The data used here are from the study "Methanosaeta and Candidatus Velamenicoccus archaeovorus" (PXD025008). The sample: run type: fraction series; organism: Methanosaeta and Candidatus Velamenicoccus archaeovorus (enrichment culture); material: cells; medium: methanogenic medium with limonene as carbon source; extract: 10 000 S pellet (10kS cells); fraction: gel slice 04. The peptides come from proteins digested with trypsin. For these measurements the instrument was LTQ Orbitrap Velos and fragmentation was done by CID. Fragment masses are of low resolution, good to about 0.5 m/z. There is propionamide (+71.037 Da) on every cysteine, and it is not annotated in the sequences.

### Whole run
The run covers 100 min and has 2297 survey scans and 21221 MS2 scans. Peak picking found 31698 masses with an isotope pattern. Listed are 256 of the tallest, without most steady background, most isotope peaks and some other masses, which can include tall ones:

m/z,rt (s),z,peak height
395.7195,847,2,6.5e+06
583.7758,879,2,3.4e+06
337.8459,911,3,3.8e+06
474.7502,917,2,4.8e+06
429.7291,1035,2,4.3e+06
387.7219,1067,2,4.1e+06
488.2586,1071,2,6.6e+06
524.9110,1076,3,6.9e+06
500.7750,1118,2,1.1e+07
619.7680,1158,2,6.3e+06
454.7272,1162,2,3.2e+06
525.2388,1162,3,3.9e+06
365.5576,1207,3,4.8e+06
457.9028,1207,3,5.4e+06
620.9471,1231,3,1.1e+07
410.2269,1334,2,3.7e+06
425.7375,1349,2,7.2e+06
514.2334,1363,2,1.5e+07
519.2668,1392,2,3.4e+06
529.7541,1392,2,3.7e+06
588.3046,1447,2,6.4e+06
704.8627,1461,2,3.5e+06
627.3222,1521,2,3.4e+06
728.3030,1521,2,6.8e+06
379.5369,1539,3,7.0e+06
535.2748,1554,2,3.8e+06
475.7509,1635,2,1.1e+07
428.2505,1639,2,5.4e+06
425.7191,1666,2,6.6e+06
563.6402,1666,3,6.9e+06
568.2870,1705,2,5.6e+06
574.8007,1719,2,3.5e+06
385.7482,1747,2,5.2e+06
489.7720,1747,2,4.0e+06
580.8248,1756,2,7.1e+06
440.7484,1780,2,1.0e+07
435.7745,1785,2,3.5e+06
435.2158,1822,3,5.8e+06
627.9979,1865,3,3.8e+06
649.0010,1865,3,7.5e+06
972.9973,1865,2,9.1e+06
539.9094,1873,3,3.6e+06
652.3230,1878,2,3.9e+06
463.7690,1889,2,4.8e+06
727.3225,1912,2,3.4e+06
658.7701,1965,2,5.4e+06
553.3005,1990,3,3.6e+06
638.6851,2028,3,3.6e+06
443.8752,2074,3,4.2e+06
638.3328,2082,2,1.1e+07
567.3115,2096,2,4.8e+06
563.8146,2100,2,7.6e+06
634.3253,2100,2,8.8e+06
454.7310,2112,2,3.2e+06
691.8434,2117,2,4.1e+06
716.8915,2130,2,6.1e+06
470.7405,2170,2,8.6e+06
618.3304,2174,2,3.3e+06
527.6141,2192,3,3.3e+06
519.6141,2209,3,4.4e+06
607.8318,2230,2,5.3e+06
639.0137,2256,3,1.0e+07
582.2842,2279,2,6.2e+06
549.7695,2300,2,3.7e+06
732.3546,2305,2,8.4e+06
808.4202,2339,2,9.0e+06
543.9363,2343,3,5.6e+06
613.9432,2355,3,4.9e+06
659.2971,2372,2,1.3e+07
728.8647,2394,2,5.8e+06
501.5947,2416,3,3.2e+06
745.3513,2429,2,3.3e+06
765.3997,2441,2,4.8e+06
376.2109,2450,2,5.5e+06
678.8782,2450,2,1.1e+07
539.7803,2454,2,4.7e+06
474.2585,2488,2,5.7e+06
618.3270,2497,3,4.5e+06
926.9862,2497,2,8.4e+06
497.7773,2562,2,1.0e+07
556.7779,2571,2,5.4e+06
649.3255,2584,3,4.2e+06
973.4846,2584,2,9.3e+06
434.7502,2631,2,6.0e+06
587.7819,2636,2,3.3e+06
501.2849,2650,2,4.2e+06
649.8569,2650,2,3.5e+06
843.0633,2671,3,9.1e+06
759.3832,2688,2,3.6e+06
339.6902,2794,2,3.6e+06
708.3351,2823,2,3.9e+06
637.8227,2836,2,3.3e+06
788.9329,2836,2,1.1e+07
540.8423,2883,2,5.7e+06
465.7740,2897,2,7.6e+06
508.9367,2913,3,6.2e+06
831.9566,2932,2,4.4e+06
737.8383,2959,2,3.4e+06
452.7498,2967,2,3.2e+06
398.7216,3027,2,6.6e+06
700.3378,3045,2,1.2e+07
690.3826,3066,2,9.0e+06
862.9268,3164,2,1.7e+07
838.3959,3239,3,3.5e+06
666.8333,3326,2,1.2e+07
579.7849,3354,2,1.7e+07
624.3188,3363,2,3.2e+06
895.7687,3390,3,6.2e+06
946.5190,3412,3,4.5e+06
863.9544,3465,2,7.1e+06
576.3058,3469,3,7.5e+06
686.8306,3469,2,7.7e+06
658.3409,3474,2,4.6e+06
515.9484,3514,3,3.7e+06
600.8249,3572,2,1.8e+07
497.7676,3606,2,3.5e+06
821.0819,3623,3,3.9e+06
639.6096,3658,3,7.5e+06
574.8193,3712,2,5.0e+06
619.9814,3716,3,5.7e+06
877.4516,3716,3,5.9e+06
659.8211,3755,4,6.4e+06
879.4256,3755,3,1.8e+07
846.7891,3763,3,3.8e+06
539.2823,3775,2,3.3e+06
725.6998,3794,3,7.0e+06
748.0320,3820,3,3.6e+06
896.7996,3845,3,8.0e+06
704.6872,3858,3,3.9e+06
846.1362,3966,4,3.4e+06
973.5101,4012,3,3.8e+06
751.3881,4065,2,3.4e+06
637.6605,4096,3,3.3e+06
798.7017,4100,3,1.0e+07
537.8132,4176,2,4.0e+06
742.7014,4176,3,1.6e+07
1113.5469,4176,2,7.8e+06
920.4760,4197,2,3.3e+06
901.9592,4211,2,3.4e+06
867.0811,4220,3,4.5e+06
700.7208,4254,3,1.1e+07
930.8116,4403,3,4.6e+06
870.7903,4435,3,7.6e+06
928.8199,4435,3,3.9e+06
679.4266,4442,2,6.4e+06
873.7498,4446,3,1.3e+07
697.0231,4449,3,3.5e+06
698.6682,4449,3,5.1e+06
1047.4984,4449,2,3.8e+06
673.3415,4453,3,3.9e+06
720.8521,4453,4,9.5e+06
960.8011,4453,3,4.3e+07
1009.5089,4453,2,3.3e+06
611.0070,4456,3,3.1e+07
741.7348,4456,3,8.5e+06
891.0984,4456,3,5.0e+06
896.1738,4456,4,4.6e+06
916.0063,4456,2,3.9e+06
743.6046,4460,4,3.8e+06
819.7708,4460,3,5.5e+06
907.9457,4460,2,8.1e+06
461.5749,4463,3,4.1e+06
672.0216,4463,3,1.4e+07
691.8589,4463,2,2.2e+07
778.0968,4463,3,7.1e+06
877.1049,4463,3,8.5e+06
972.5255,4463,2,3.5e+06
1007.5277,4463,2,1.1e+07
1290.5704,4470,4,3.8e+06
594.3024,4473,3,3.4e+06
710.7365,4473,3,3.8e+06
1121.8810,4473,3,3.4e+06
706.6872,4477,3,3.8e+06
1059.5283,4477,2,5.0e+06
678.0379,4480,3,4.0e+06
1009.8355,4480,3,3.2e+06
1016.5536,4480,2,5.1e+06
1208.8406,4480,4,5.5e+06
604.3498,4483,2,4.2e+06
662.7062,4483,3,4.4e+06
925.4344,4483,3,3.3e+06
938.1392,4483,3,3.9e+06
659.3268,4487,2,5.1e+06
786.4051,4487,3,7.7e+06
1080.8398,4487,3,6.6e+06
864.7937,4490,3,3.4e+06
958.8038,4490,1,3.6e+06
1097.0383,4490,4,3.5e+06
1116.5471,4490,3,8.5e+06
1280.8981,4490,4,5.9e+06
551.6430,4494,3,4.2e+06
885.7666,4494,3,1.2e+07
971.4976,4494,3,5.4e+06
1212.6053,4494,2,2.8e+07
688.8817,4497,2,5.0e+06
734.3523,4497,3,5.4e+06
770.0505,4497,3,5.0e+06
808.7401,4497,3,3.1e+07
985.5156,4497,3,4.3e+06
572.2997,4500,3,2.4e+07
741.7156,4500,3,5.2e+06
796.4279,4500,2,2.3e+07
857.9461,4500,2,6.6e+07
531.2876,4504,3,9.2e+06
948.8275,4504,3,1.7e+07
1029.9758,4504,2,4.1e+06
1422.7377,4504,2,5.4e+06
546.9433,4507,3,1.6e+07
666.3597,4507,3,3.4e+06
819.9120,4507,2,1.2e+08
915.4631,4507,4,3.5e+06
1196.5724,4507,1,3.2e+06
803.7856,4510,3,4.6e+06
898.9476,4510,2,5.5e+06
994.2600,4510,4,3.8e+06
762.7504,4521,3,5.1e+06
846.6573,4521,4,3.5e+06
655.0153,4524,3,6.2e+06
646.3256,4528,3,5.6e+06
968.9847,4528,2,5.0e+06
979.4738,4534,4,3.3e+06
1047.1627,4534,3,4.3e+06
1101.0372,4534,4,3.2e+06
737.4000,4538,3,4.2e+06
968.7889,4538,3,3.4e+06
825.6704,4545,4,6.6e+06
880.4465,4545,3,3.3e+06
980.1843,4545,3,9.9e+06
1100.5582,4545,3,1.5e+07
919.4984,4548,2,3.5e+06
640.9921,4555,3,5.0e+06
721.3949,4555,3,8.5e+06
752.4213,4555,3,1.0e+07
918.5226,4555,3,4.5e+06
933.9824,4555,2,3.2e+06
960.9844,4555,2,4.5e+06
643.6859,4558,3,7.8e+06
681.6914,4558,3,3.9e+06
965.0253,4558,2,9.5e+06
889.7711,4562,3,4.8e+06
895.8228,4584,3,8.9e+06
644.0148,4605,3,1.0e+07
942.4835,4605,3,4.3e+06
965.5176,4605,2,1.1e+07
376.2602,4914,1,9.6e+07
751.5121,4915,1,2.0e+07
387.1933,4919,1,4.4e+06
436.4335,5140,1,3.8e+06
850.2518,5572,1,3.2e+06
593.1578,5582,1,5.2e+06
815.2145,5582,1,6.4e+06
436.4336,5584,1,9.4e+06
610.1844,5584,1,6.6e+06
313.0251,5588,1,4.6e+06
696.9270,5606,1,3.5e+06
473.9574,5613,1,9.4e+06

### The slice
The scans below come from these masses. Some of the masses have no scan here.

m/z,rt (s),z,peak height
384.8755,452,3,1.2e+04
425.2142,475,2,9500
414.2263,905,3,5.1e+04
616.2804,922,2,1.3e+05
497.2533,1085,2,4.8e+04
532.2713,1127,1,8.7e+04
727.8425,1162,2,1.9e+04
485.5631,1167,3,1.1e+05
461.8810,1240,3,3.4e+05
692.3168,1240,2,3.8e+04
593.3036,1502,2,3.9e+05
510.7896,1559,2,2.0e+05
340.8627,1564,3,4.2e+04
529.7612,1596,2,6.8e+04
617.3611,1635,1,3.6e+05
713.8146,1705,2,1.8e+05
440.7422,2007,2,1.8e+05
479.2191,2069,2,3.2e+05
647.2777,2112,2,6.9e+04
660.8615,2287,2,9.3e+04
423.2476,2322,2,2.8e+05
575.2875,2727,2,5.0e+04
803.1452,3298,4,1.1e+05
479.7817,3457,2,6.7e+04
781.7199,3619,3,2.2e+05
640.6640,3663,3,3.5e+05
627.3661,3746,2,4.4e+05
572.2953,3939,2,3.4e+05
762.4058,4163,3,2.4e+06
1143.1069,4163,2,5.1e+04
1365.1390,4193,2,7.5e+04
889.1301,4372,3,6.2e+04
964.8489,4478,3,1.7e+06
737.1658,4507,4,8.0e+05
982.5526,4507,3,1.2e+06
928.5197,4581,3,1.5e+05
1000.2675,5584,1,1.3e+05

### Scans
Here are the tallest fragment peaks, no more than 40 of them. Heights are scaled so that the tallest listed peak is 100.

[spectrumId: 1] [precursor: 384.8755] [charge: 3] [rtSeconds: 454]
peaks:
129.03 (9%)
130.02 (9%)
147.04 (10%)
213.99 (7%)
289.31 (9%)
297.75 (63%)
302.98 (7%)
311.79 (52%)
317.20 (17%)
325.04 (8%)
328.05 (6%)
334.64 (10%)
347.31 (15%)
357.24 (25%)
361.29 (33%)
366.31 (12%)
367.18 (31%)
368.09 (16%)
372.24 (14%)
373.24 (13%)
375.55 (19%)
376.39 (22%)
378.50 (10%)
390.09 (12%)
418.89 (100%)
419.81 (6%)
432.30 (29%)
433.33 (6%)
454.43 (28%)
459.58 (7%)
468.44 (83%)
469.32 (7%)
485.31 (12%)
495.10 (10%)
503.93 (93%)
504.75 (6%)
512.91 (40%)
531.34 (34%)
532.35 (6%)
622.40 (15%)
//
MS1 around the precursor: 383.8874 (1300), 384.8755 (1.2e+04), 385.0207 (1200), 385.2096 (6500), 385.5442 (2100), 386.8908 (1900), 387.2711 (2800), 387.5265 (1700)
Peak annotations: 147.04 (y1+); 317.20 (y3+); 432.30 (y4+); 531.34 (y5+); 334.64 (y6++); 357.24 (b3+); 485.31 (b4+); 622.40 (b5+); 311.79 (b5++); 418.89 (b7++); 468.44 (b8++); 503.93 (b9++); 454.43 (y8-H2O++); 361.29 (b6++ or y9+++); 433.33 (y4+ isotope)
Possible peptides:
1) AREQHVDVAK [almost certain]

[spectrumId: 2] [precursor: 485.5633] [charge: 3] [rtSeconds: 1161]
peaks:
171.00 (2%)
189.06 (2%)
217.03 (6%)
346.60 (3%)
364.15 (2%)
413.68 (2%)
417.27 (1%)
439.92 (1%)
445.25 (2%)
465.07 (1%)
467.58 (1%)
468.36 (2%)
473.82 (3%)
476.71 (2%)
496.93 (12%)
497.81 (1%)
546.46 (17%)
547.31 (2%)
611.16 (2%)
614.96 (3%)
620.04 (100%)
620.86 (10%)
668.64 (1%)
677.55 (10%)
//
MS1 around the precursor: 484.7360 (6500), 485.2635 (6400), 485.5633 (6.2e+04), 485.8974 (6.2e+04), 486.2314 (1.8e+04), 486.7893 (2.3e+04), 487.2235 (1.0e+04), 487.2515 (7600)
Peak annotations: 346.60 (y6++); 496.93 (y9++); 546.46 (y10++); 620.04 (y11++); 677.55 (y12++); 217.03 (b2+); 364.15 (b3+)
Possible peptides:
1) TDFVNADSTDKNK [almost certain]

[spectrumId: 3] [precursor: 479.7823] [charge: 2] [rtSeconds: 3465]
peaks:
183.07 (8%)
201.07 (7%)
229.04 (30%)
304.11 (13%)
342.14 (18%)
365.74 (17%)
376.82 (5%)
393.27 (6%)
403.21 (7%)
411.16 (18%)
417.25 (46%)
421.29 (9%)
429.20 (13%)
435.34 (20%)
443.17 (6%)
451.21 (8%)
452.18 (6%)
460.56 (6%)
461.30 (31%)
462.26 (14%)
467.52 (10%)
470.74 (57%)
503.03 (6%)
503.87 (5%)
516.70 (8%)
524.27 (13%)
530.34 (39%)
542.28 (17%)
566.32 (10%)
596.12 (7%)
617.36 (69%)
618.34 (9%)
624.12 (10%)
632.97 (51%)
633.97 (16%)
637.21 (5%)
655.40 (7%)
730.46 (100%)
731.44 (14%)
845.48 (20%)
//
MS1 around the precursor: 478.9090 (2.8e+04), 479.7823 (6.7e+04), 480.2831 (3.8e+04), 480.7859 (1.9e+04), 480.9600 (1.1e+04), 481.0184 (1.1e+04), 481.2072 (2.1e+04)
Peak annotations: 304.11 (y2+); 417.25 (y3+); 530.34 (y4+); 617.36 (y5+); 730.46 (y6+); 365.74 (y6++); 845.48 (y7+); 229.04 (b2+); 342.14 (b3+); 429.20 (b4+); 542.28 (b5+); 655.40 (b6+); 411.16 (b4-H2O+); 524.27 (b5-H2O+); 201.07 (a2+); 470.74 (precursor-H2O++); 618.34 (y5+ isotope); 731.44 (y6+ isotope)
Possible peptides:
1) IDLSILER [almost certain]

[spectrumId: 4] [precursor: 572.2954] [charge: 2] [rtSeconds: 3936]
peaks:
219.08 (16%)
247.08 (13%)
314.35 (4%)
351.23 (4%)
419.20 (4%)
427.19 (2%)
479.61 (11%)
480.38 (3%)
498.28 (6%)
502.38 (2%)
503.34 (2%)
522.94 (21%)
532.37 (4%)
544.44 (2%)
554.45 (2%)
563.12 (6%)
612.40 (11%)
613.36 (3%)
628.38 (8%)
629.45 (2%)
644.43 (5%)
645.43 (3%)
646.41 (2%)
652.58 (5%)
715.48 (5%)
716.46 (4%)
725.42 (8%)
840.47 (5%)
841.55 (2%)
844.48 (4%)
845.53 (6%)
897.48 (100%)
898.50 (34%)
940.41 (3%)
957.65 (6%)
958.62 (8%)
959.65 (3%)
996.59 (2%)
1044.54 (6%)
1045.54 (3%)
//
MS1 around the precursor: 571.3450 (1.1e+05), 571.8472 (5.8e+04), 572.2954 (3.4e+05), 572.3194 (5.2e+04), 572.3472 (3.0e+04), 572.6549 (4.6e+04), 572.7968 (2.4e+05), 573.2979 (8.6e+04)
Peak annotations: 351.23 (y3+); 498.28 (y4+); 612.40 (y5+); 725.42 (y6+); 840.47 (y7+); 897.48 (y8+); 1044.54 (y9+); 522.94 (y9++); 247.08 (b2+); 419.20 (b4+); 532.37 (b5+); 940.41 (b8+); 628.38 (b6-H2O+); 219.08 (a2+); 613.36 (y5+ isotope); 841.55 (y7+ isotope); 898.50 (y8+ isotope); 1045.54 (y9+ isotope)
Possible peptides:
1) VFGDINFFGK [almost certain]

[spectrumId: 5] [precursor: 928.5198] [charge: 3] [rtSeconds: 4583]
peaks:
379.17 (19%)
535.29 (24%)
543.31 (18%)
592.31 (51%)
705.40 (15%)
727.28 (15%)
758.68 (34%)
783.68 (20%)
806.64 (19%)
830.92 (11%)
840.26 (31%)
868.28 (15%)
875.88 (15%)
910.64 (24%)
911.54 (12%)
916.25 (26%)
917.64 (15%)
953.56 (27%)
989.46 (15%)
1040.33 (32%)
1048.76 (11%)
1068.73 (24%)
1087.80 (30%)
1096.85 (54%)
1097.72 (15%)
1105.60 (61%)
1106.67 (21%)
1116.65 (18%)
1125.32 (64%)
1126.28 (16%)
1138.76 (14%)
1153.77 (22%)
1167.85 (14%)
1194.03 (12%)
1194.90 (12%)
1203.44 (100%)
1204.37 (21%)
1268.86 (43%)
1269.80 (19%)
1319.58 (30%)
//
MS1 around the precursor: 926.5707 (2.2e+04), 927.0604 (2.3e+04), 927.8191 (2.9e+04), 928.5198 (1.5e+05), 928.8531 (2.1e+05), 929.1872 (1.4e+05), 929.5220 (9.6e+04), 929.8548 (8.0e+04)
Peak annotations: 379.17 (y3+); 535.29 (y5+); 592.31 (y6+); 705.40 (y7+); 1105.60 (y11+); 758.68 (y15++); 727.28 (b7+); 953.56 (b9+); 1068.73 (b10+); 783.68 (b15++); 840.26 (b16++); 989.46 (b19++); 1040.33 (b20++); 1096.85 (b21++); 1125.32 (b22++); 1153.77 (b23++); 1203.44 (b24++); 1268.86 (b25++); 1319.58 (b26++); 1087.80 (b21-H2O++); 916.25 (y18++ or b18-H2O++); 1106.67 (y11+ isotope)
Possible peptides:
1) GDVKDVLLLDVTPLSLGIETLGGVMTK [almost certain]

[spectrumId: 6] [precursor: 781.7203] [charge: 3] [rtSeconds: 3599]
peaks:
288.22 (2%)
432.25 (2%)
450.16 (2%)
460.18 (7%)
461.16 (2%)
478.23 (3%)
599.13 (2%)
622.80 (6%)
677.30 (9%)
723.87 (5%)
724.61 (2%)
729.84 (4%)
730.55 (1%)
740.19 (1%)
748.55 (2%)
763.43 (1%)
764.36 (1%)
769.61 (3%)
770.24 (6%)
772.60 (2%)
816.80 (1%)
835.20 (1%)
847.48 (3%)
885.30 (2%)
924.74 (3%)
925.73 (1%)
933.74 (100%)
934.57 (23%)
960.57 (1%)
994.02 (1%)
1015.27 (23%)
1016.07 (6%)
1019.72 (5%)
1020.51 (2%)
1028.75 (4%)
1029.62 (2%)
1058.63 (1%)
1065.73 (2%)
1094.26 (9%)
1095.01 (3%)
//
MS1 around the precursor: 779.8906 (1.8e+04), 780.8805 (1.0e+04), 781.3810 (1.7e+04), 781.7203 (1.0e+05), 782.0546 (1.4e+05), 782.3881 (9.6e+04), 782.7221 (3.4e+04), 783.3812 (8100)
Peak annotations: 748.55 (y6+); 847.48 (y7+); 933.74 (y16++); 622.80 (y16+++); 1015.27 (y17++); 677.30 (y17+++); 1094.26 (y19++); 729.84 (y19+++); 478.23 (b5+); 1028.75 (b19++); 924.74 (y16-H2O++); 460.18 (b5-H2O+); 1019.72 (b19-H2O++); 461.16 (b5-H2O+ isotope)
Possible peptides:
1) GVGTYPTINDEVHIVTEDDLR [almost certain]

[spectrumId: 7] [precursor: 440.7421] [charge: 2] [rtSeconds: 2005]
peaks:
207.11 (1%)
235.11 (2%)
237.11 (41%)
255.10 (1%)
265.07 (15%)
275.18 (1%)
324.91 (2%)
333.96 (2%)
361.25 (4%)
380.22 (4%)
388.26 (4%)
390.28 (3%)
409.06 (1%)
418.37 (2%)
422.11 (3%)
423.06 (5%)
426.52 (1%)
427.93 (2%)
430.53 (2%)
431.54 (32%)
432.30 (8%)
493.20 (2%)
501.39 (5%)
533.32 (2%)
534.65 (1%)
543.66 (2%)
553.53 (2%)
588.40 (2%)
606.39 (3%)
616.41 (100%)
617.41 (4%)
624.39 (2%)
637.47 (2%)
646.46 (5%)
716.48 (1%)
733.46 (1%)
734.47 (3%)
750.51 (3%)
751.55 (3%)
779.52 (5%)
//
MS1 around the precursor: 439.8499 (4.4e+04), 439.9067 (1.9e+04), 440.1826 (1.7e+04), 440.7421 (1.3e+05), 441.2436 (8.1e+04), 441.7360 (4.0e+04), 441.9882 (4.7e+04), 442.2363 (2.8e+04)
Peak annotations: 275.18 (y2+); 388.26 (y3+); 501.39 (y4+); 616.41 (y5+); 779.52 (y6+); 390.28 (y6++); 265.07 (b2+); 380.22 (b3+); 493.20 (b4+); 606.39 (b5+); 734.47 (b6+); 588.40 (b5-H2O+); 237.11 (a2+); 431.54 (precursor-H2O++); 617.41 (y5+ isotope)
Possible peptides:
1) TYDLLQK [almost certain]

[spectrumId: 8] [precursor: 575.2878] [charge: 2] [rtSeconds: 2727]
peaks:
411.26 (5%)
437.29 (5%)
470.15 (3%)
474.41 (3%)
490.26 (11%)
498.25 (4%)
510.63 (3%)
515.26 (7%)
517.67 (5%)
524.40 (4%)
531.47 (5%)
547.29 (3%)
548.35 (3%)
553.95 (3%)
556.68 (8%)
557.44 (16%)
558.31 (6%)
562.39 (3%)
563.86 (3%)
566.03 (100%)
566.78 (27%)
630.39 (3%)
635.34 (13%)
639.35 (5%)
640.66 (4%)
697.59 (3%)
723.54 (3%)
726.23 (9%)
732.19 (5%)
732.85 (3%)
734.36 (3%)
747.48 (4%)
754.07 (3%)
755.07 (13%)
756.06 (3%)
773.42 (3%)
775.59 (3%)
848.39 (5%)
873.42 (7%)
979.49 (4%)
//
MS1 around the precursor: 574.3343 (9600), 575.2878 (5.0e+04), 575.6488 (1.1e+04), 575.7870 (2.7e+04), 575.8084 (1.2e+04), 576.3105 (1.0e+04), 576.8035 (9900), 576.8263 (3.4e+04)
Peak annotations: nothing assigned
Possible peptides: no confident match

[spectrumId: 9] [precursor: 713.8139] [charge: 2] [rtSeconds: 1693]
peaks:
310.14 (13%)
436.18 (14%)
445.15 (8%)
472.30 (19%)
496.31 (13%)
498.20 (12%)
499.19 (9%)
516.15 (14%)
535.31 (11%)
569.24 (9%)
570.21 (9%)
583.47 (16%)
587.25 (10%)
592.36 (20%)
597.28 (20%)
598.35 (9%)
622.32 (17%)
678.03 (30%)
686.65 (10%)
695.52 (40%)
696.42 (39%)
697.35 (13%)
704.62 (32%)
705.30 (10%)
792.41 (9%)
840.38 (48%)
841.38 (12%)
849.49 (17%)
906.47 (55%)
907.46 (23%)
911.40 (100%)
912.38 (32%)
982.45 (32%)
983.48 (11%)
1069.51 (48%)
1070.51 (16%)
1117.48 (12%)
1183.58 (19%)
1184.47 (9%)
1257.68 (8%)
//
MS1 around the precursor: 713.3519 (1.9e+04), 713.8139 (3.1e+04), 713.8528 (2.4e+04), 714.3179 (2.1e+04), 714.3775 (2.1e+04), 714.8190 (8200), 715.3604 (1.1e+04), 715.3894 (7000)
Peak annotations: 310.14 (y2+); 496.31 (y4+); 597.28 (y5+); 840.38 (y7+); 911.40 (y8+); 982.45 (y9+); 1069.51 (y10+); 535.31 (y10++); 1183.58 (y11+); 592.36 (y11++); 445.15 (b4+); 516.15 (b5+); 587.25 (b6+); 1117.48 (b11+); 498.20 (b5-H2O+); 569.24 (b6-H2O+); 704.62 (precursor-H2O++); 598.35 (y5+ isotope); 841.38 (y7+ isotope); 912.38 (y8+ isotope); 983.48 (y9+ isotope); 1070.51 (y10+ isotope); 1184.47 (y11+ isotope)
Possible peptides:
1) GWNSAAQDTGEYK [almost certain]

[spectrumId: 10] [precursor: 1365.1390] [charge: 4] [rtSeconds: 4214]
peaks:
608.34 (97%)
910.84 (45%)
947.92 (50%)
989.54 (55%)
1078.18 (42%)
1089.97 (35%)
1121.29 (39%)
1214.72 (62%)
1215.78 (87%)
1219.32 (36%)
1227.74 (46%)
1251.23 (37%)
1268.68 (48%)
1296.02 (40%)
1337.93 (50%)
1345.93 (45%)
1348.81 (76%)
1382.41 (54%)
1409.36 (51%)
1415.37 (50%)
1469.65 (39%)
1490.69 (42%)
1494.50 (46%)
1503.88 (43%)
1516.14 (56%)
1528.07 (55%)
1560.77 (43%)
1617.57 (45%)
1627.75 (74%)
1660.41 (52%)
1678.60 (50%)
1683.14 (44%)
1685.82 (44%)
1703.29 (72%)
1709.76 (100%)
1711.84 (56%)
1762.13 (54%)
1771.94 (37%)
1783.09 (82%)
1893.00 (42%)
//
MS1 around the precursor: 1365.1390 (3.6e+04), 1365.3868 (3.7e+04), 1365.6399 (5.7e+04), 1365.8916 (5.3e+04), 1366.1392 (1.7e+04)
Peak annotations: nothing assigned
Possible peptides: none found

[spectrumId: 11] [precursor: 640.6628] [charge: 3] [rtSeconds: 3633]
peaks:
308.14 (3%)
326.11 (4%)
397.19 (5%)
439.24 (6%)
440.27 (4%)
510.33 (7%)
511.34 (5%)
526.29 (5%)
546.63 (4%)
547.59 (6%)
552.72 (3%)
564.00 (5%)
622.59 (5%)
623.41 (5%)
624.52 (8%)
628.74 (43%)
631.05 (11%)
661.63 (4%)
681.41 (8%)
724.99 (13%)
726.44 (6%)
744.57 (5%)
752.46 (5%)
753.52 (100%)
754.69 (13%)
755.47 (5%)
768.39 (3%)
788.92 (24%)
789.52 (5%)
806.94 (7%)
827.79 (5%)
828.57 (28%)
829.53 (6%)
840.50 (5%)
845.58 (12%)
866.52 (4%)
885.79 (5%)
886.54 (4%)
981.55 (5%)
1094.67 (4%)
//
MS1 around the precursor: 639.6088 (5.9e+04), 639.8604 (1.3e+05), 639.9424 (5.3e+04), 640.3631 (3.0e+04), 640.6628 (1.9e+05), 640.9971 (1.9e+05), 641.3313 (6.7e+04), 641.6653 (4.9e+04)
Peak annotations: 681.41 (y11++); 724.99 (y12++); 753.52 (y13++); 788.92 (y14++); 845.58 (y15++); 326.11 (b3-H2O+); 397.19 (b4-H2O+); 768.39 (b8-H2O+)
Possible peptides:
1) ETLAGSLNISMEELEKR [highly likely]

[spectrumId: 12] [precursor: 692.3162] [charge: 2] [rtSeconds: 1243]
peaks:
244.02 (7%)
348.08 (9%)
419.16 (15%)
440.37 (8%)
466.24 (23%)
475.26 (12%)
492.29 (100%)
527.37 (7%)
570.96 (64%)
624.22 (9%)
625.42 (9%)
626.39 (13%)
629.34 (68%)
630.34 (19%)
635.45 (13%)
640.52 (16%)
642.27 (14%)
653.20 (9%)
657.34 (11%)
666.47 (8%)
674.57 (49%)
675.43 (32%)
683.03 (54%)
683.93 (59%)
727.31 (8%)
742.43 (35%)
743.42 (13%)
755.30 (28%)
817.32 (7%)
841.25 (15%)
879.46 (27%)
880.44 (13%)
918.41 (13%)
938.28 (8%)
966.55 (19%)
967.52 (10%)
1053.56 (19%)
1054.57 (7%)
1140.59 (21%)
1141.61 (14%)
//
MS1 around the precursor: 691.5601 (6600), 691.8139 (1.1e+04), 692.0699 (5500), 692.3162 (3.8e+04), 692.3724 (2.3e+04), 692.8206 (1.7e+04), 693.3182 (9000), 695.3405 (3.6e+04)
Peak annotations: 466.24 (y4+); 629.34 (y5+); 742.43 (y6+); 879.46 (y7+); 440.37 (y7++); 966.55 (y8+); 1053.56 (y9+); 527.37 (y9++); 1140.59 (y10+); 570.96 (y10++); 635.45 (y11++); 244.02 (b2+); 642.27 (b6+); 755.30 (b7+); 918.41 (b8+); 626.39 (y11-H2O++); 624.22 (b6-H2O+); 727.31 (a7+); 683.03 (precursor-H2O++); 630.34 (y5+ isotope); 743.42 (y6+ isotope); 880.44 (y7+ isotope); 967.52 (y8+ isotope); 1054.57 (y9+ isotope); 1141.61 (y10+ isotope)
Possible peptides:
1) NESSSHIYGYAR [almost certain]

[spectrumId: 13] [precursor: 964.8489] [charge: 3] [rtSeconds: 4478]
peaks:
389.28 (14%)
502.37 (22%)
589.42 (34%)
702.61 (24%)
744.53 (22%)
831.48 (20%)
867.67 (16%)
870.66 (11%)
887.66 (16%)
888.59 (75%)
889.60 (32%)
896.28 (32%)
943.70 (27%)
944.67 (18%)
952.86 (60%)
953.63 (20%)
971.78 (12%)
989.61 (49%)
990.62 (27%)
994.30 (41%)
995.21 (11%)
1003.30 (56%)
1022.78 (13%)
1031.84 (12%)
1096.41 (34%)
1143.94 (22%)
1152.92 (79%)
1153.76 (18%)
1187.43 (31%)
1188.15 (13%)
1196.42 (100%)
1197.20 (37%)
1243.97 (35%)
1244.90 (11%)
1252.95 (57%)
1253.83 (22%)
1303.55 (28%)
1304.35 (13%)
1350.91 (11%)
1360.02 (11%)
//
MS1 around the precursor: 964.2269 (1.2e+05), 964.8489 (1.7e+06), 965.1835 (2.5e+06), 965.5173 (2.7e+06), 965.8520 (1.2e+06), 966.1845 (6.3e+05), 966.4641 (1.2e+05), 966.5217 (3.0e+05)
Peak annotations: 389.28 (y3+); 502.37 (y4+); 589.42 (y5+); 702.61 (y6+); 831.48 (y7+); 888.59 (y8+); 989.61 (y9+); 867.67 (b16++); 896.28 (b17++); 952.86 (b18++); 1003.30 (b19++); 1031.84 (b20++); 1096.41 (b21++); 1152.92 (b22++); 1252.95 (b24++); 1303.55 (b25++); 1360.02 (b26++); 870.66 (y8-H2O+); 943.70 (b18-H2O++); 994.30 (b19-H2O++); 1022.78 (b20-H2O++); 1350.91 (b26-H2O++); 1196.42 (y22++ or b23++); 889.60 (y8+ isotope); 990.62 (y9+ isotope)
Possible peptides:
1) TLTDAEINPVHQSVLDGLTGELSLTLR [almost certain]

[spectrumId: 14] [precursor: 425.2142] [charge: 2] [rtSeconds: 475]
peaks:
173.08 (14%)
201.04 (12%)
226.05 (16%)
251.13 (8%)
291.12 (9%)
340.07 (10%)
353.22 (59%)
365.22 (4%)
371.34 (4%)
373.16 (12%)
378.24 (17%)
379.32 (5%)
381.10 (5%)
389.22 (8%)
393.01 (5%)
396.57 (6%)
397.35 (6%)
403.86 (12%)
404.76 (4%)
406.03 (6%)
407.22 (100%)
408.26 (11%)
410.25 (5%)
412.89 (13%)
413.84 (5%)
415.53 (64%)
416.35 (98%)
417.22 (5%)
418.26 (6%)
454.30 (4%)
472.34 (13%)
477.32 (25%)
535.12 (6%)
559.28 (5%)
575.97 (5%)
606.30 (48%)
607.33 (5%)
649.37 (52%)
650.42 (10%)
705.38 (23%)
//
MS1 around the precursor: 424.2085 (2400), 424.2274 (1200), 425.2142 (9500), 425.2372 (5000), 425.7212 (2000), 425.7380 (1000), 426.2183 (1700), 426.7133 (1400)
Peak annotations: nothing assigned
Possible peptides: no reliable match

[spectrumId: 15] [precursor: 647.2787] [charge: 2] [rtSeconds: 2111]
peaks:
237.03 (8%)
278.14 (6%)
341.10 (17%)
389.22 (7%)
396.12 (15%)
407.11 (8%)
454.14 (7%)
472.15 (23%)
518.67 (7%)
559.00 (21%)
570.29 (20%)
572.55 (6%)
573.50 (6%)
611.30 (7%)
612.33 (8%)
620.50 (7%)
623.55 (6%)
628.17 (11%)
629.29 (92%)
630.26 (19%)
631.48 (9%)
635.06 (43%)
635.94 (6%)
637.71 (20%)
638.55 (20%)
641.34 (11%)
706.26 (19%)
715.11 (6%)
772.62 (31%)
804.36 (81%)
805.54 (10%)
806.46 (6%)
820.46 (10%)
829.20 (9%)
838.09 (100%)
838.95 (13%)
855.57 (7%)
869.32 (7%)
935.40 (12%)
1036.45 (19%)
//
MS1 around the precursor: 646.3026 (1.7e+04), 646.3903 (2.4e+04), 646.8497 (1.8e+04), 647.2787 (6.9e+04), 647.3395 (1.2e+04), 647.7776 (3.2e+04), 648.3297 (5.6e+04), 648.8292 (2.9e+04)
Peak annotations: 278.14 (y2+); 407.11 (y3+); 570.29 (y4+); 641.34 (y5+); 804.36 (y6+); 935.40 (y7+); 1036.45 (y8+); 518.67 (y8++); 389.22 (y3-H2O+); 341.10 (b3-H2O+); 472.15 (b4-H2O+); 706.26 (b6-H2O+); 869.32 (b7-H2O+); 638.55 (precursor-H2O++); 805.54 (y6+ isotope)
Possible peptides:
1) EQTMYAYEMK [almost certain]

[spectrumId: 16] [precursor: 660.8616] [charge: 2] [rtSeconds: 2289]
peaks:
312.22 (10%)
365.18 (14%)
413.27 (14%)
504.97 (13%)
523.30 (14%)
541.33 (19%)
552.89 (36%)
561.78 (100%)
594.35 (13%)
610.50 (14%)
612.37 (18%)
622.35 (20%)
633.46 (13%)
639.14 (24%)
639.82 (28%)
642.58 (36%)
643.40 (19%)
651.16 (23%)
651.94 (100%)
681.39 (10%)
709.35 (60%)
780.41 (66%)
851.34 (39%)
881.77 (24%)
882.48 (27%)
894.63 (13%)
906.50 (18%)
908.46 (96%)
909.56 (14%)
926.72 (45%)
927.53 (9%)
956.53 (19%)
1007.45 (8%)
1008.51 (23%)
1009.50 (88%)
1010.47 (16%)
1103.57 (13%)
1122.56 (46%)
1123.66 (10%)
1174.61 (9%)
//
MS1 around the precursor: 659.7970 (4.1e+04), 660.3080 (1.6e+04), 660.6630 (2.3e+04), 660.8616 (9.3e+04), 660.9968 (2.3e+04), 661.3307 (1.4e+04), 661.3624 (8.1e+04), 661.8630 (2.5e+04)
Peak annotations: 365.18 (y3+); 622.35 (y6+); 709.35 (y7+); 780.41 (y8+); 851.34 (y9+); 908.46 (y10+); 1009.50 (y11+); 1122.56 (y12+); 561.78 (y12++); 312.22 (b3+); 413.27 (b4+); 541.33 (b6+); 612.37 (b7+); 956.53 (b11+); 1103.57 (b12+); 1174.61 (b13+); 523.30 (b6-H2O+); 594.35 (b7-H2O+); 681.39 (b8-H2O+); 651.94 (precursor-H2O++); 909.56 (y10+ isotope); 1010.47 (y11+ isotope); 1123.66 (y12+ isotope)
Possible peptides:
1) VVLTGAASDAAFAK [almost certain]

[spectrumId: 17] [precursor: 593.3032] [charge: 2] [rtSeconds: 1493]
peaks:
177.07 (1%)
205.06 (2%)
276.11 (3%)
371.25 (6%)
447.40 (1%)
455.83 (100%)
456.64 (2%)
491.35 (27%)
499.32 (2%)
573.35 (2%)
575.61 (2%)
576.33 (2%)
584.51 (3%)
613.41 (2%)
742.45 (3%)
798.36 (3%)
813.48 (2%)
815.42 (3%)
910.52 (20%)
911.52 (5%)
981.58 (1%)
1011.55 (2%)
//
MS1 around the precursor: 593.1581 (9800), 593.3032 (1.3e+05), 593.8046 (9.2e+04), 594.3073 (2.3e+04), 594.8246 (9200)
Peak annotations: 371.25 (y3+); 499.32 (y4+); 613.41 (y5+); 742.45 (y6+); 813.48 (y7+); 910.52 (y8+); 455.83 (y8++); 981.58 (y9+); 491.35 (y9++); 276.11 (b3+); 573.35 (b6+); 815.42 (b8+); 1011.55 (b10+); 798.36 (b8-NH3+); 584.51 (precursor-H2O++); 911.52 (y8+ isotope)
Possible peptides:
1) GFAPAENQPVR [almost certain]

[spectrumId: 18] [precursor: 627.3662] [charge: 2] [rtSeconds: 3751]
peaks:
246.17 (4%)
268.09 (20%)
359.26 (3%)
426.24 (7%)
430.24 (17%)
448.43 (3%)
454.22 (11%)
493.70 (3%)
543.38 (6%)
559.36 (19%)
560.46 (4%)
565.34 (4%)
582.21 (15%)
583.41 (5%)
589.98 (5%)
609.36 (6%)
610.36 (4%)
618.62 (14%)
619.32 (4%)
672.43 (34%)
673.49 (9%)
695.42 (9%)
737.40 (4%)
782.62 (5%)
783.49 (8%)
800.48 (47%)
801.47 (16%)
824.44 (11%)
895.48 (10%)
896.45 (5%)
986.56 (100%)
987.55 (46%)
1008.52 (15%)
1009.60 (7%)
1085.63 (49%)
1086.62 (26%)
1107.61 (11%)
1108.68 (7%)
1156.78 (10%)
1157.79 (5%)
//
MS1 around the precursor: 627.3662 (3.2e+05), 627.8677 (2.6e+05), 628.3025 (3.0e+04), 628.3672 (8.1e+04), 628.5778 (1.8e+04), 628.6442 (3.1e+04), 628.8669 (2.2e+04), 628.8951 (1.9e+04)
Peak annotations: 246.17 (y2+); 359.26 (y3+); 430.24 (y4+); 559.36 (y5+); 672.43 (y6+); 800.48 (y7+); 986.56 (y8+); 493.70 (y8++); 1085.63 (y9+); 543.38 (y9++); 1156.78 (y10+); 268.09 (b3+); 454.22 (b4+); 582.21 (b5+); 695.42 (b6+); 824.44 (b7+); 895.48 (b8+); 1008.52 (b9+); 1107.61 (b10+); 782.62 (y7-H2O+); 783.49 (y7-NH3+); 565.34 (b5-NH3+); 426.24 (a4+); 618.62 (precursor-H2O++); 560.46 (y5+ isotope); 583.41 (b5+ isotope); 673.49 (y6+ isotope); 801.47 (y7+ isotope); 896.45 (b8+ isotope); 987.55 (y8+ isotope); 1009.60 (b9+ isotope); 1086.62 (y9+ isotope); 1108.68 (b10+ isotope); 1157.79 (y10+ isotope)
Possible peptides:
1) PAVWQLEALVK [almost certain]

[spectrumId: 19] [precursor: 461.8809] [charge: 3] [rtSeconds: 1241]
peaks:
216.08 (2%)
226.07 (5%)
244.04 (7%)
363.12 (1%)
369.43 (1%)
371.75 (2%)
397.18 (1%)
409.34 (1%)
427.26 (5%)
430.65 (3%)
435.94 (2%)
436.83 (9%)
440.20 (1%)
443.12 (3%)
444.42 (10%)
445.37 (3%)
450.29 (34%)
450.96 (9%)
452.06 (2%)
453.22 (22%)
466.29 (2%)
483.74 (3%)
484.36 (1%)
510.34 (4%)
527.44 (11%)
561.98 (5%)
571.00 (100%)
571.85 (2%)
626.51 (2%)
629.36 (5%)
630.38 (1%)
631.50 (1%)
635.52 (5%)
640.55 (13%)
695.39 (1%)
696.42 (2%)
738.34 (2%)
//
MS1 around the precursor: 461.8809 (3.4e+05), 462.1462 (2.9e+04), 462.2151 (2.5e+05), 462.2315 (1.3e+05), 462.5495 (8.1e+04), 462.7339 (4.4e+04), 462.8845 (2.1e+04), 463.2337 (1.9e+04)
The same neutral mass as scan 12, in a different charge state and at about the same time. Shared peaks include scan 12's b2+, y4+, y5+, y9++, y10++ and y11++.
Peak annotations: 466.29 (y4+); 629.36 (y5+); 483.74 (y8++); 527.44 (y9++); 571.00 (y10++); 635.52 (y11++); 244.04 (b2+); 226.07 (b2-H2O+); 450.96 (b8-H2O++); 216.08 (a2+); 630.38 (y5+ isotope)
Possible peptides:
1) NESSSHIYGYAR [almost certain]

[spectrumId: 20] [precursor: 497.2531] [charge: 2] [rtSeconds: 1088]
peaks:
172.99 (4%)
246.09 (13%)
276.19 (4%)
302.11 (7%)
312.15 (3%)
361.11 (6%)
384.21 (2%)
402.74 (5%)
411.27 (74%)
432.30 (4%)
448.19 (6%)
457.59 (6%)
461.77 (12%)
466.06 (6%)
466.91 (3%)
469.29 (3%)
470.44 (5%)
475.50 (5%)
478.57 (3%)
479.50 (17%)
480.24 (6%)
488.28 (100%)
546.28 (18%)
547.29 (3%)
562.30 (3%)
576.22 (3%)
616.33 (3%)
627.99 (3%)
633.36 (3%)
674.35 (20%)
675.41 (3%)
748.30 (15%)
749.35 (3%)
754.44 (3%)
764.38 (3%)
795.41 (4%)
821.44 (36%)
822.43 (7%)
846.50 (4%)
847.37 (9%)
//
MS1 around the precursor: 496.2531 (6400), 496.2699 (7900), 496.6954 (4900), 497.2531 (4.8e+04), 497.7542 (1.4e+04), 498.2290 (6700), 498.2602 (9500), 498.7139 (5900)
Peak annotations: 246.09 (y2+); 361.11 (y3+); 432.30 (y4+); 546.28 (y5+); 674.35 (y6+); 821.44 (y7+); 411.27 (y7++); 461.77 (y8++); 172.99 (b2+); 448.19 (b4+); 562.30 (b5+); 633.36 (b6+); 748.30 (b7+); 847.37 (b8+); 302.11 (b3-H2O+); 616.33 (b6-NH3+); 488.28 (precursor-H2O++); 547.29 (y5+ isotope); 675.41 (y6+ isotope); 749.35 (b7+ isotope); 822.43 (y7+ isotope)
Possible peptides:
1) ATFQNADVK [almost certain]

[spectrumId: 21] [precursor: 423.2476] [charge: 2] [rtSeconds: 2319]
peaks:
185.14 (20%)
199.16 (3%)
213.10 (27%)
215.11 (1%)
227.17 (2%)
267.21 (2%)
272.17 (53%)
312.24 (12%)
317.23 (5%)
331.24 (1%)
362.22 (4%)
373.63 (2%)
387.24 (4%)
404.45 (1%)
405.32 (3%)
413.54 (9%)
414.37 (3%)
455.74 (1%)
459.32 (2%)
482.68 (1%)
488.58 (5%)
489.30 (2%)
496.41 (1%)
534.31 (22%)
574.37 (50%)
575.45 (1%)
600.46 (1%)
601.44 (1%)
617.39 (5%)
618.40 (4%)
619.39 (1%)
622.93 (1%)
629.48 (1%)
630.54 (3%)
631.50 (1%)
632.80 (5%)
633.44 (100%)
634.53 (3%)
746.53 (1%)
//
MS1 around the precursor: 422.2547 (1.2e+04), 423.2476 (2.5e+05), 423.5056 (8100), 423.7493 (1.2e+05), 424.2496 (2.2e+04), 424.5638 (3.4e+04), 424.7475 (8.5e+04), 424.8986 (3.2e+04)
Peak annotations: 272.17 (y2+); 387.24 (y3+); 534.31 (y4+); 633.44 (y5+); 317.23 (y5++); 213.10 (b2+); 312.24 (b3+); 459.32 (b4+); 574.37 (b5+); 185.14 (a2+); 575.45 (b5+ isotope); 634.53 (y5+ isotope)
Possible peptides:
1) LVVFDPR [almost certain]

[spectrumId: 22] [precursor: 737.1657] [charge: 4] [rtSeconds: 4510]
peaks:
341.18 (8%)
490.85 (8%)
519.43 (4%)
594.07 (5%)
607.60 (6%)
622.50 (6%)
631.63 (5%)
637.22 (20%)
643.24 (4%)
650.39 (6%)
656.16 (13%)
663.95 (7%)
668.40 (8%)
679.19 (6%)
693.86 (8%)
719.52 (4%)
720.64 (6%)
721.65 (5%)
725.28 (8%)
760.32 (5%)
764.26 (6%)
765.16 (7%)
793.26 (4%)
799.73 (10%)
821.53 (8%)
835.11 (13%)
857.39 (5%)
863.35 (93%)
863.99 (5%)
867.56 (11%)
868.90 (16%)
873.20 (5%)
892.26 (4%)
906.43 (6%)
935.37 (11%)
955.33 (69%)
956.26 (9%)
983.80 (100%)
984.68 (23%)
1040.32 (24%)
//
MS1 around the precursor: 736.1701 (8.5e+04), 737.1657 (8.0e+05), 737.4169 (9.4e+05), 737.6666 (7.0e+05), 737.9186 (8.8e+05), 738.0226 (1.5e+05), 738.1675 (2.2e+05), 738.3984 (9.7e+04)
Peak annotations: 594.07 (y10++); 765.16 (y13++); 821.53 (y14++); 906.43 (y16++); 955.33 (y17++); 637.22 (y17+++); 983.80 (y18++); 656.16 (y18+++); 1040.32 (y19++); 693.86 (y19+++); 863.35 (y24+++); 668.40 (b7+); 867.56 (b9+); 341.18 (b4-H2O+)
Possible peptides:
1) ETGAPLVAQLGPGILTQIYDGIQRPLPK [highly likely]

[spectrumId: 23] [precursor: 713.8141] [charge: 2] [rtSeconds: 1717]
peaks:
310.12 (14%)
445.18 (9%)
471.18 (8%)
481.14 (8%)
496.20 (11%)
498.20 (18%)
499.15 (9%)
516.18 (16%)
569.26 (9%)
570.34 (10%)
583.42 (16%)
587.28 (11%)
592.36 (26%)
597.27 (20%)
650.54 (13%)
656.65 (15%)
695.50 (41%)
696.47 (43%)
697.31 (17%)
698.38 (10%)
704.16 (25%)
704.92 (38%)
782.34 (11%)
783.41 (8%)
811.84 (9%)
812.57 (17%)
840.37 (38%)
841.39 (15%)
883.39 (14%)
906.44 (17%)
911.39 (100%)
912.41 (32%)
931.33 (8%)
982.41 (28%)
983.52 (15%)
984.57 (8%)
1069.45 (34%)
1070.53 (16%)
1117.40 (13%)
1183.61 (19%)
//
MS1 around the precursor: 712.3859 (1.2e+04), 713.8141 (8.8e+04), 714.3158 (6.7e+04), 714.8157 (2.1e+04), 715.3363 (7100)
Same precursor as scan 9 and at about the same time. Recurring here: that scan's y4+, y5+, y7+, y8+, y9+, y10+, y11+ and y11++.
Peak annotations: 310.12 (y2+); 496.20 (y4+); 597.27 (y5+); 840.37 (y7+); 911.39 (y8+); 982.41 (y9+); 1069.45 (y10+); 1183.61 (y11+); 592.36 (y11++); 445.18 (b4+); 516.18 (b5+); 587.28 (b6+); 931.33 (b9+); 1117.40 (b11+); 583.42 (y11-H2O++); 498.20 (b5-H2O+); 569.26 (b6-H2O+); 704.92 (precursor-H2O++); 841.39 (y7+ isotope); 912.41 (y8+ isotope); 983.52 (y9+ isotope); 1070.53 (y10+ isotope)
Possible peptides:
1) GWNSAAQDTGEYK [almost certain]

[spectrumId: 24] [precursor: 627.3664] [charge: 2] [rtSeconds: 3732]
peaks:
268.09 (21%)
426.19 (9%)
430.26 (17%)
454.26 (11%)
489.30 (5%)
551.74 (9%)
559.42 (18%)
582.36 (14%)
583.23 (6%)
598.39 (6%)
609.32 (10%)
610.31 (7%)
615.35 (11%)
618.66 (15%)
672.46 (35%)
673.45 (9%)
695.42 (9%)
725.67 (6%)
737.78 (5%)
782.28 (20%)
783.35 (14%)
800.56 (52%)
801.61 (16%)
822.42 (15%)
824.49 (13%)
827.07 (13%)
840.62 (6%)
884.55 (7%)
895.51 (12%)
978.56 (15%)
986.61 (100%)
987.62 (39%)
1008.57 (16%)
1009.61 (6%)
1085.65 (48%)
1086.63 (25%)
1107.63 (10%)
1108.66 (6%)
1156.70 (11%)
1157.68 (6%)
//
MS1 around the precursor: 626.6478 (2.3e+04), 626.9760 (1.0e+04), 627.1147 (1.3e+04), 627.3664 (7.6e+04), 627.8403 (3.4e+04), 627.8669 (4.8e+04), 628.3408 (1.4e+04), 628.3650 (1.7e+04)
The same precursor as scan 18 and at about the same time. Shared peaks include that scan's b10+, y4+, y5+, y6+, y7+, y8+, y9+ and y10+.
Peak annotations: 430.26 (y4+); 559.42 (y5+); 672.46 (y6+); 800.56 (y7+); 986.61 (y8+); 1085.65 (y9+); 1156.70 (y10+); 268.09 (b3+); 454.26 (b4+); 582.36 (b5+); 695.42 (b6+); 824.49 (b7+); 895.51 (b8+); 1008.57 (b9+); 1107.63 (b10+); 426.19 (a4+); 618.66 (precursor-H2O++); 583.23 (b5+ isotope); 673.45 (y6+ isotope); 801.61 (y7+ isotope); 987.62 (y8+ isotope); 1009.61 (b9+ isotope); 1086.63 (y9+ isotope); 1108.66 (b10+ isotope); 1157.68 (y10+ isotope)
Possible peptides:
1) PAVWQLEALVK [almost certain]

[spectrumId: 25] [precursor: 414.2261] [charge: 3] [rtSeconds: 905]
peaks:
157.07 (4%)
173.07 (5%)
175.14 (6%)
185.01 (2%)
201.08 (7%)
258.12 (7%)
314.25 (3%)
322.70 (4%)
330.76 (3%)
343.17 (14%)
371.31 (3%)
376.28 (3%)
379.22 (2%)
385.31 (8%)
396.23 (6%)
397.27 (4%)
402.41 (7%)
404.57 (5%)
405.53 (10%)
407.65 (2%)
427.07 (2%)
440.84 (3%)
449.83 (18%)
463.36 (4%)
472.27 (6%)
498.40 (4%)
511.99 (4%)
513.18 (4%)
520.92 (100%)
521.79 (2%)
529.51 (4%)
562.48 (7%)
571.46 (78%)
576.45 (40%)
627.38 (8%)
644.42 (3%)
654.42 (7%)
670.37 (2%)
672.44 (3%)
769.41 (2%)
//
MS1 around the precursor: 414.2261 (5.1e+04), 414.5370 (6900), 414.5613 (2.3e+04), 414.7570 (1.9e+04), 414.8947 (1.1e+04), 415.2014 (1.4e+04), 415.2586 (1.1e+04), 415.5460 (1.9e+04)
Peak annotations: 175.14 (y1+); 343.17 (y3+); 672.44 (y6+); 463.36 (y8++); 520.92 (y9++); 571.46 (y10++); 201.08 (b2+); 670.37 (b6+); 449.83 (b8++); 498.40 (b9++)
Possible peptides:
1) VTDRPTVEPAR [almost certain]

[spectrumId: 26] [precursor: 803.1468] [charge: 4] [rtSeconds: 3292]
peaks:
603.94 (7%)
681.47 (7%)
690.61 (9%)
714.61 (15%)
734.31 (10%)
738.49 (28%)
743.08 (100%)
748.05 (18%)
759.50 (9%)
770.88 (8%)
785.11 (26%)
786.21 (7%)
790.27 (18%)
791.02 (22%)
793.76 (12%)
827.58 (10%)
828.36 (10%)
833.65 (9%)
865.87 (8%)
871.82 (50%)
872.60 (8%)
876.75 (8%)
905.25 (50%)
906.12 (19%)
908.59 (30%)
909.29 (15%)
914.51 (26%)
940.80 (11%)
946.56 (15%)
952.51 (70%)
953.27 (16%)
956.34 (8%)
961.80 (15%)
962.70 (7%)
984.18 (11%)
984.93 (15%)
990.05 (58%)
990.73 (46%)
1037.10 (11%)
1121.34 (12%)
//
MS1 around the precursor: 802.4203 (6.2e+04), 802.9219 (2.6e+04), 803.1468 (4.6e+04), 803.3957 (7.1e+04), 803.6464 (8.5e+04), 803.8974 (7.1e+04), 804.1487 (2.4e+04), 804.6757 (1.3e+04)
Peak annotations: 876.75 (y16++); 905.25 (y17++); 603.94 (y17+++); 961.80 (y18++); 690.61 (y19+++); 1121.34 (y21++); 748.05 (y21+++); 833.65 (y23+++); 871.82 (y24+++); 990.05 (y27+++)
Possible peptides:
1) LELNQNEQGDFIGFGHQALTADNAQHTLK [highly likely]

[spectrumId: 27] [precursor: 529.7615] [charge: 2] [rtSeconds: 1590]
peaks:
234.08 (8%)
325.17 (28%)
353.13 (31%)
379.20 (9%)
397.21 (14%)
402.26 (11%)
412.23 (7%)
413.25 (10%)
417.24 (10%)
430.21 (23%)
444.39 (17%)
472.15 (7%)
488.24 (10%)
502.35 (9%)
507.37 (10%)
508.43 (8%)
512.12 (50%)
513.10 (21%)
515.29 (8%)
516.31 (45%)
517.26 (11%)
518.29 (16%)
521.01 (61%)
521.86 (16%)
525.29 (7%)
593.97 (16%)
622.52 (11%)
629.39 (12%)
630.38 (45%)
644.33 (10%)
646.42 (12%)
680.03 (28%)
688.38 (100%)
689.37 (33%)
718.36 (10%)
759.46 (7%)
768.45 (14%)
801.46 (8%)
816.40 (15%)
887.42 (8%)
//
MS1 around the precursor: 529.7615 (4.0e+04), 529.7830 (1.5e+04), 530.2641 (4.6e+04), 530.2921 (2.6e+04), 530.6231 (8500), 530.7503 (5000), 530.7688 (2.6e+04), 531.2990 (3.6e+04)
Peak annotations: nothing assigned
Possible peptides: unidentified

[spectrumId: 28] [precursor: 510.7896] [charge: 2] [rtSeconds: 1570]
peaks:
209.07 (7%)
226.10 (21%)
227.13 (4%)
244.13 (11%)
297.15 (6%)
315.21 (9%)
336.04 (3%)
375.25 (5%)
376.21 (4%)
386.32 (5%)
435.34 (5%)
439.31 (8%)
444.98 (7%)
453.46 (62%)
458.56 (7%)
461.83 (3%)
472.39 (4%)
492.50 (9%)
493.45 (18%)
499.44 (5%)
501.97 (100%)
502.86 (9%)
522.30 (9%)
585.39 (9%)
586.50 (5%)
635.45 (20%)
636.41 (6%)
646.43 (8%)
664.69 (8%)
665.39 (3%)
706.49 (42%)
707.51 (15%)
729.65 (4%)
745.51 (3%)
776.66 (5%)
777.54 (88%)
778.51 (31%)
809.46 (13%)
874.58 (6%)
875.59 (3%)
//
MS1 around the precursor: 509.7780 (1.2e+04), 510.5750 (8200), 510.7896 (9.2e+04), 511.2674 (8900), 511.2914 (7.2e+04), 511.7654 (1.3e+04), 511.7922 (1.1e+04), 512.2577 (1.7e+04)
Peak annotations: 375.25 (y3+); 522.30 (y4+); 635.45 (y5+); 706.49 (y6+); 777.54 (y7+); 453.46 (y8++); 244.13 (b2+); 315.21 (b3+); 386.32 (b4+); 499.44 (b5+); 646.43 (b6+); 745.51 (b7+); 874.58 (b8+); 226.10 (b2-H2O+); 297.15 (b3-H2O+); 501.97 (precursor-H2O++); 636.41 (y5+ isotope); 707.51 (y6+ isotope); 778.51 (y7+ isotope); 875.59 (b8+ isotope)
Possible peptides:
1) DKAALFVEK [almost certain]

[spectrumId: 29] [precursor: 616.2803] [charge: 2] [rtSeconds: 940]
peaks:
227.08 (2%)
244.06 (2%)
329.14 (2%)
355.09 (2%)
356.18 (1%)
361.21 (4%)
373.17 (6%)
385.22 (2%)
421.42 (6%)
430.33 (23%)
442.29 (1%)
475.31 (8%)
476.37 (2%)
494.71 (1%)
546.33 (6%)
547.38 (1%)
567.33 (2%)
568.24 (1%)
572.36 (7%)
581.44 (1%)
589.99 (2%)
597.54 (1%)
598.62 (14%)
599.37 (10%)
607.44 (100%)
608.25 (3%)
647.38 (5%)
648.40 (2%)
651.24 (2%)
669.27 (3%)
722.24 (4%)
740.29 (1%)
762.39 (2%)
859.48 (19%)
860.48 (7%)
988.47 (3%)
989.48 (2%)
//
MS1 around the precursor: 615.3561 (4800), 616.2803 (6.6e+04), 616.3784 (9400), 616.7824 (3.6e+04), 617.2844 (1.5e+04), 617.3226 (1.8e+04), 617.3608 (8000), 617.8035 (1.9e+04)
Peak annotations: nothing assigned
Possible peptides: unidentified

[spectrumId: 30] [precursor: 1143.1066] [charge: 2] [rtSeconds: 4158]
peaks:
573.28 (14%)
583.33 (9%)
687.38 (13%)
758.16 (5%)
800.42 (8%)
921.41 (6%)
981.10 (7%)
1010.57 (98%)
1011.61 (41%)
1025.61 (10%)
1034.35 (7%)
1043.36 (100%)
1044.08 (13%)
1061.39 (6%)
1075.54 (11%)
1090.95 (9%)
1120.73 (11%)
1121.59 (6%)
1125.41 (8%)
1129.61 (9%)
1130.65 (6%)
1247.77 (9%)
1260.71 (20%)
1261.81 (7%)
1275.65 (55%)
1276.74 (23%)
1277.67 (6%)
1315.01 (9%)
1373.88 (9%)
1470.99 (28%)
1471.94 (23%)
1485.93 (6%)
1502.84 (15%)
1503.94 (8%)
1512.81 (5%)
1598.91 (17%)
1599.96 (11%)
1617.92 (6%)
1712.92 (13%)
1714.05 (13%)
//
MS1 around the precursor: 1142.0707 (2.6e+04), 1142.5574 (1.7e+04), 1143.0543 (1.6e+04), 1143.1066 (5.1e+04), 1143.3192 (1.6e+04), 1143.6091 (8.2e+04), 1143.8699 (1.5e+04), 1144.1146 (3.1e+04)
Peak annotations: 573.28 (y5+); 687.38 (y6+); 800.42 (y7+); 1010.57 (y9+); 1260.71 (y11+); 1373.88 (y12+); 1502.84 (y13+); 1617.92 (y14+); 1043.36 (y18++); 1025.61 (b9+); 1275.65 (b11+); 1598.91 (b14+); 1712.92 (b15+); 1129.61 (y10-H2O+); 1120.73 (b10-H2O+); 1011.61 (y9+ isotope); 1261.81 (y11+ isotope); 1276.74 (b11+ isotope); 1503.94 (y13+ isotope); 1599.96 (b14+ isotope); 1714.05 (b15+ isotope)
Possible peptides:
1) VTPEQLDELLHPIINPAEEK [highly likely]

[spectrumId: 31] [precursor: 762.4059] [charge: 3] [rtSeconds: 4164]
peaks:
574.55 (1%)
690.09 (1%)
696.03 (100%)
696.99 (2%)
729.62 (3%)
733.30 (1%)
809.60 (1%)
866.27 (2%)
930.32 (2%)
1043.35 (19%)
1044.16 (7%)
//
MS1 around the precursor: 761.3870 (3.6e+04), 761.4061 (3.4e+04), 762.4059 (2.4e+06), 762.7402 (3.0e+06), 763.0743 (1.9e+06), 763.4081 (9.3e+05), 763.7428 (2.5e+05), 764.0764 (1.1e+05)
Peak annotations: 930.32 (y16++); 1043.35 (y18++); 696.03 (y18+++); 729.62 (y19+++)
Possible peptides:
1) VTPEQLDELLHPIINPAEEK [highly likely]

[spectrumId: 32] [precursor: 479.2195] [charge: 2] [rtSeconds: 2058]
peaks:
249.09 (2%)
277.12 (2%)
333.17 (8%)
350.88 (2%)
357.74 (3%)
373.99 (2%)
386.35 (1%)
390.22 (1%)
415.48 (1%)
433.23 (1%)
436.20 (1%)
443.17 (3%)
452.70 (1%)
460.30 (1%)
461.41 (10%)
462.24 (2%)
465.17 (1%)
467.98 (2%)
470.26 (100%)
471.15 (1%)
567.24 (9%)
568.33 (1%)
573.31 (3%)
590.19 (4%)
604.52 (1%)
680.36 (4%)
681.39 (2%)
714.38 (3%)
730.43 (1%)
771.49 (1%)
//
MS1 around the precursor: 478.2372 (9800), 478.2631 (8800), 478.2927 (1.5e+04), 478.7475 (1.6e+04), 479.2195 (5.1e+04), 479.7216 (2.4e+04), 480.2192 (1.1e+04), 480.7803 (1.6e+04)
Peak annotations: 333.17 (y3+); 567.24 (y5+); 714.38 (y6+); 357.74 (y6++); 461.41 (b4-NH3+); 470.26 (precursor-H2O++); 568.33 (y5+ isotope)
Possible peptides:
1) QDFSFGEK [more likely than not]

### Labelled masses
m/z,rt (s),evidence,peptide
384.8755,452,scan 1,AREQHVDVAK
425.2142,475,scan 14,unassigned
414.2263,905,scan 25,VTDRPTVEPAR
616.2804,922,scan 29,unassigned
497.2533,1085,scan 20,ATFQNADVK
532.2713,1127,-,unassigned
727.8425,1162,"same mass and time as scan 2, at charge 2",TDFVNADSTDKNK
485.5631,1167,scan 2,TDFVNADSTDKNK
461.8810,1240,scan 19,NESSSHIYGYAR
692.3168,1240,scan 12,NESSSHIYGYAR
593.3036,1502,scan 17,GFAPAENQPVR
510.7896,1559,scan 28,DKAALFVEK
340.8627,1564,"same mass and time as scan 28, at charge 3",DKAALFVEK
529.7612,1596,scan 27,unassigned
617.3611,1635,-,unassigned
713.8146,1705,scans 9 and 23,GWNSAAQDTGEYK
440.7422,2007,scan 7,TYDLLQK
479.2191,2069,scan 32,QDFSFGEK (uncertain)
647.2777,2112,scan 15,EQTMYAYEMK
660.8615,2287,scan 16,VVLTGAASDAAFAK
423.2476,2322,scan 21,LVVFDPR
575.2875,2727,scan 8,unassigned
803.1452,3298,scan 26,LELNQNEQGDFIGFGHQALTADNAQHTLK
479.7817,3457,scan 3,IDLSILER
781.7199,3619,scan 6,GVGTYPTINDEVHIVTEDDLR
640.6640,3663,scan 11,ETLAGSLNISMEELEKR
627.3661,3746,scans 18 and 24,PAVWQLEALVK
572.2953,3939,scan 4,VFGDINFFGK
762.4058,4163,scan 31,VTPEQLDELLHPIINPAEEK
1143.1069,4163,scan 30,VTPEQLDELLHPIINPAEEK
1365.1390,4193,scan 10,unassigned
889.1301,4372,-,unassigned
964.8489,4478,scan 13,TLTDAEINPVHQSVLDGLTGELSLTLR
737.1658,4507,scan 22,ETGAPLVAQLGPGILTQIYDGIQRPLPK
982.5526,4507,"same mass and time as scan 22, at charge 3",ETGAPLVAQLGPGILTQIYDGIQRPLPK
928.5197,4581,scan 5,GDVKDVLLLDVTPLSLGIETLGGVMTK
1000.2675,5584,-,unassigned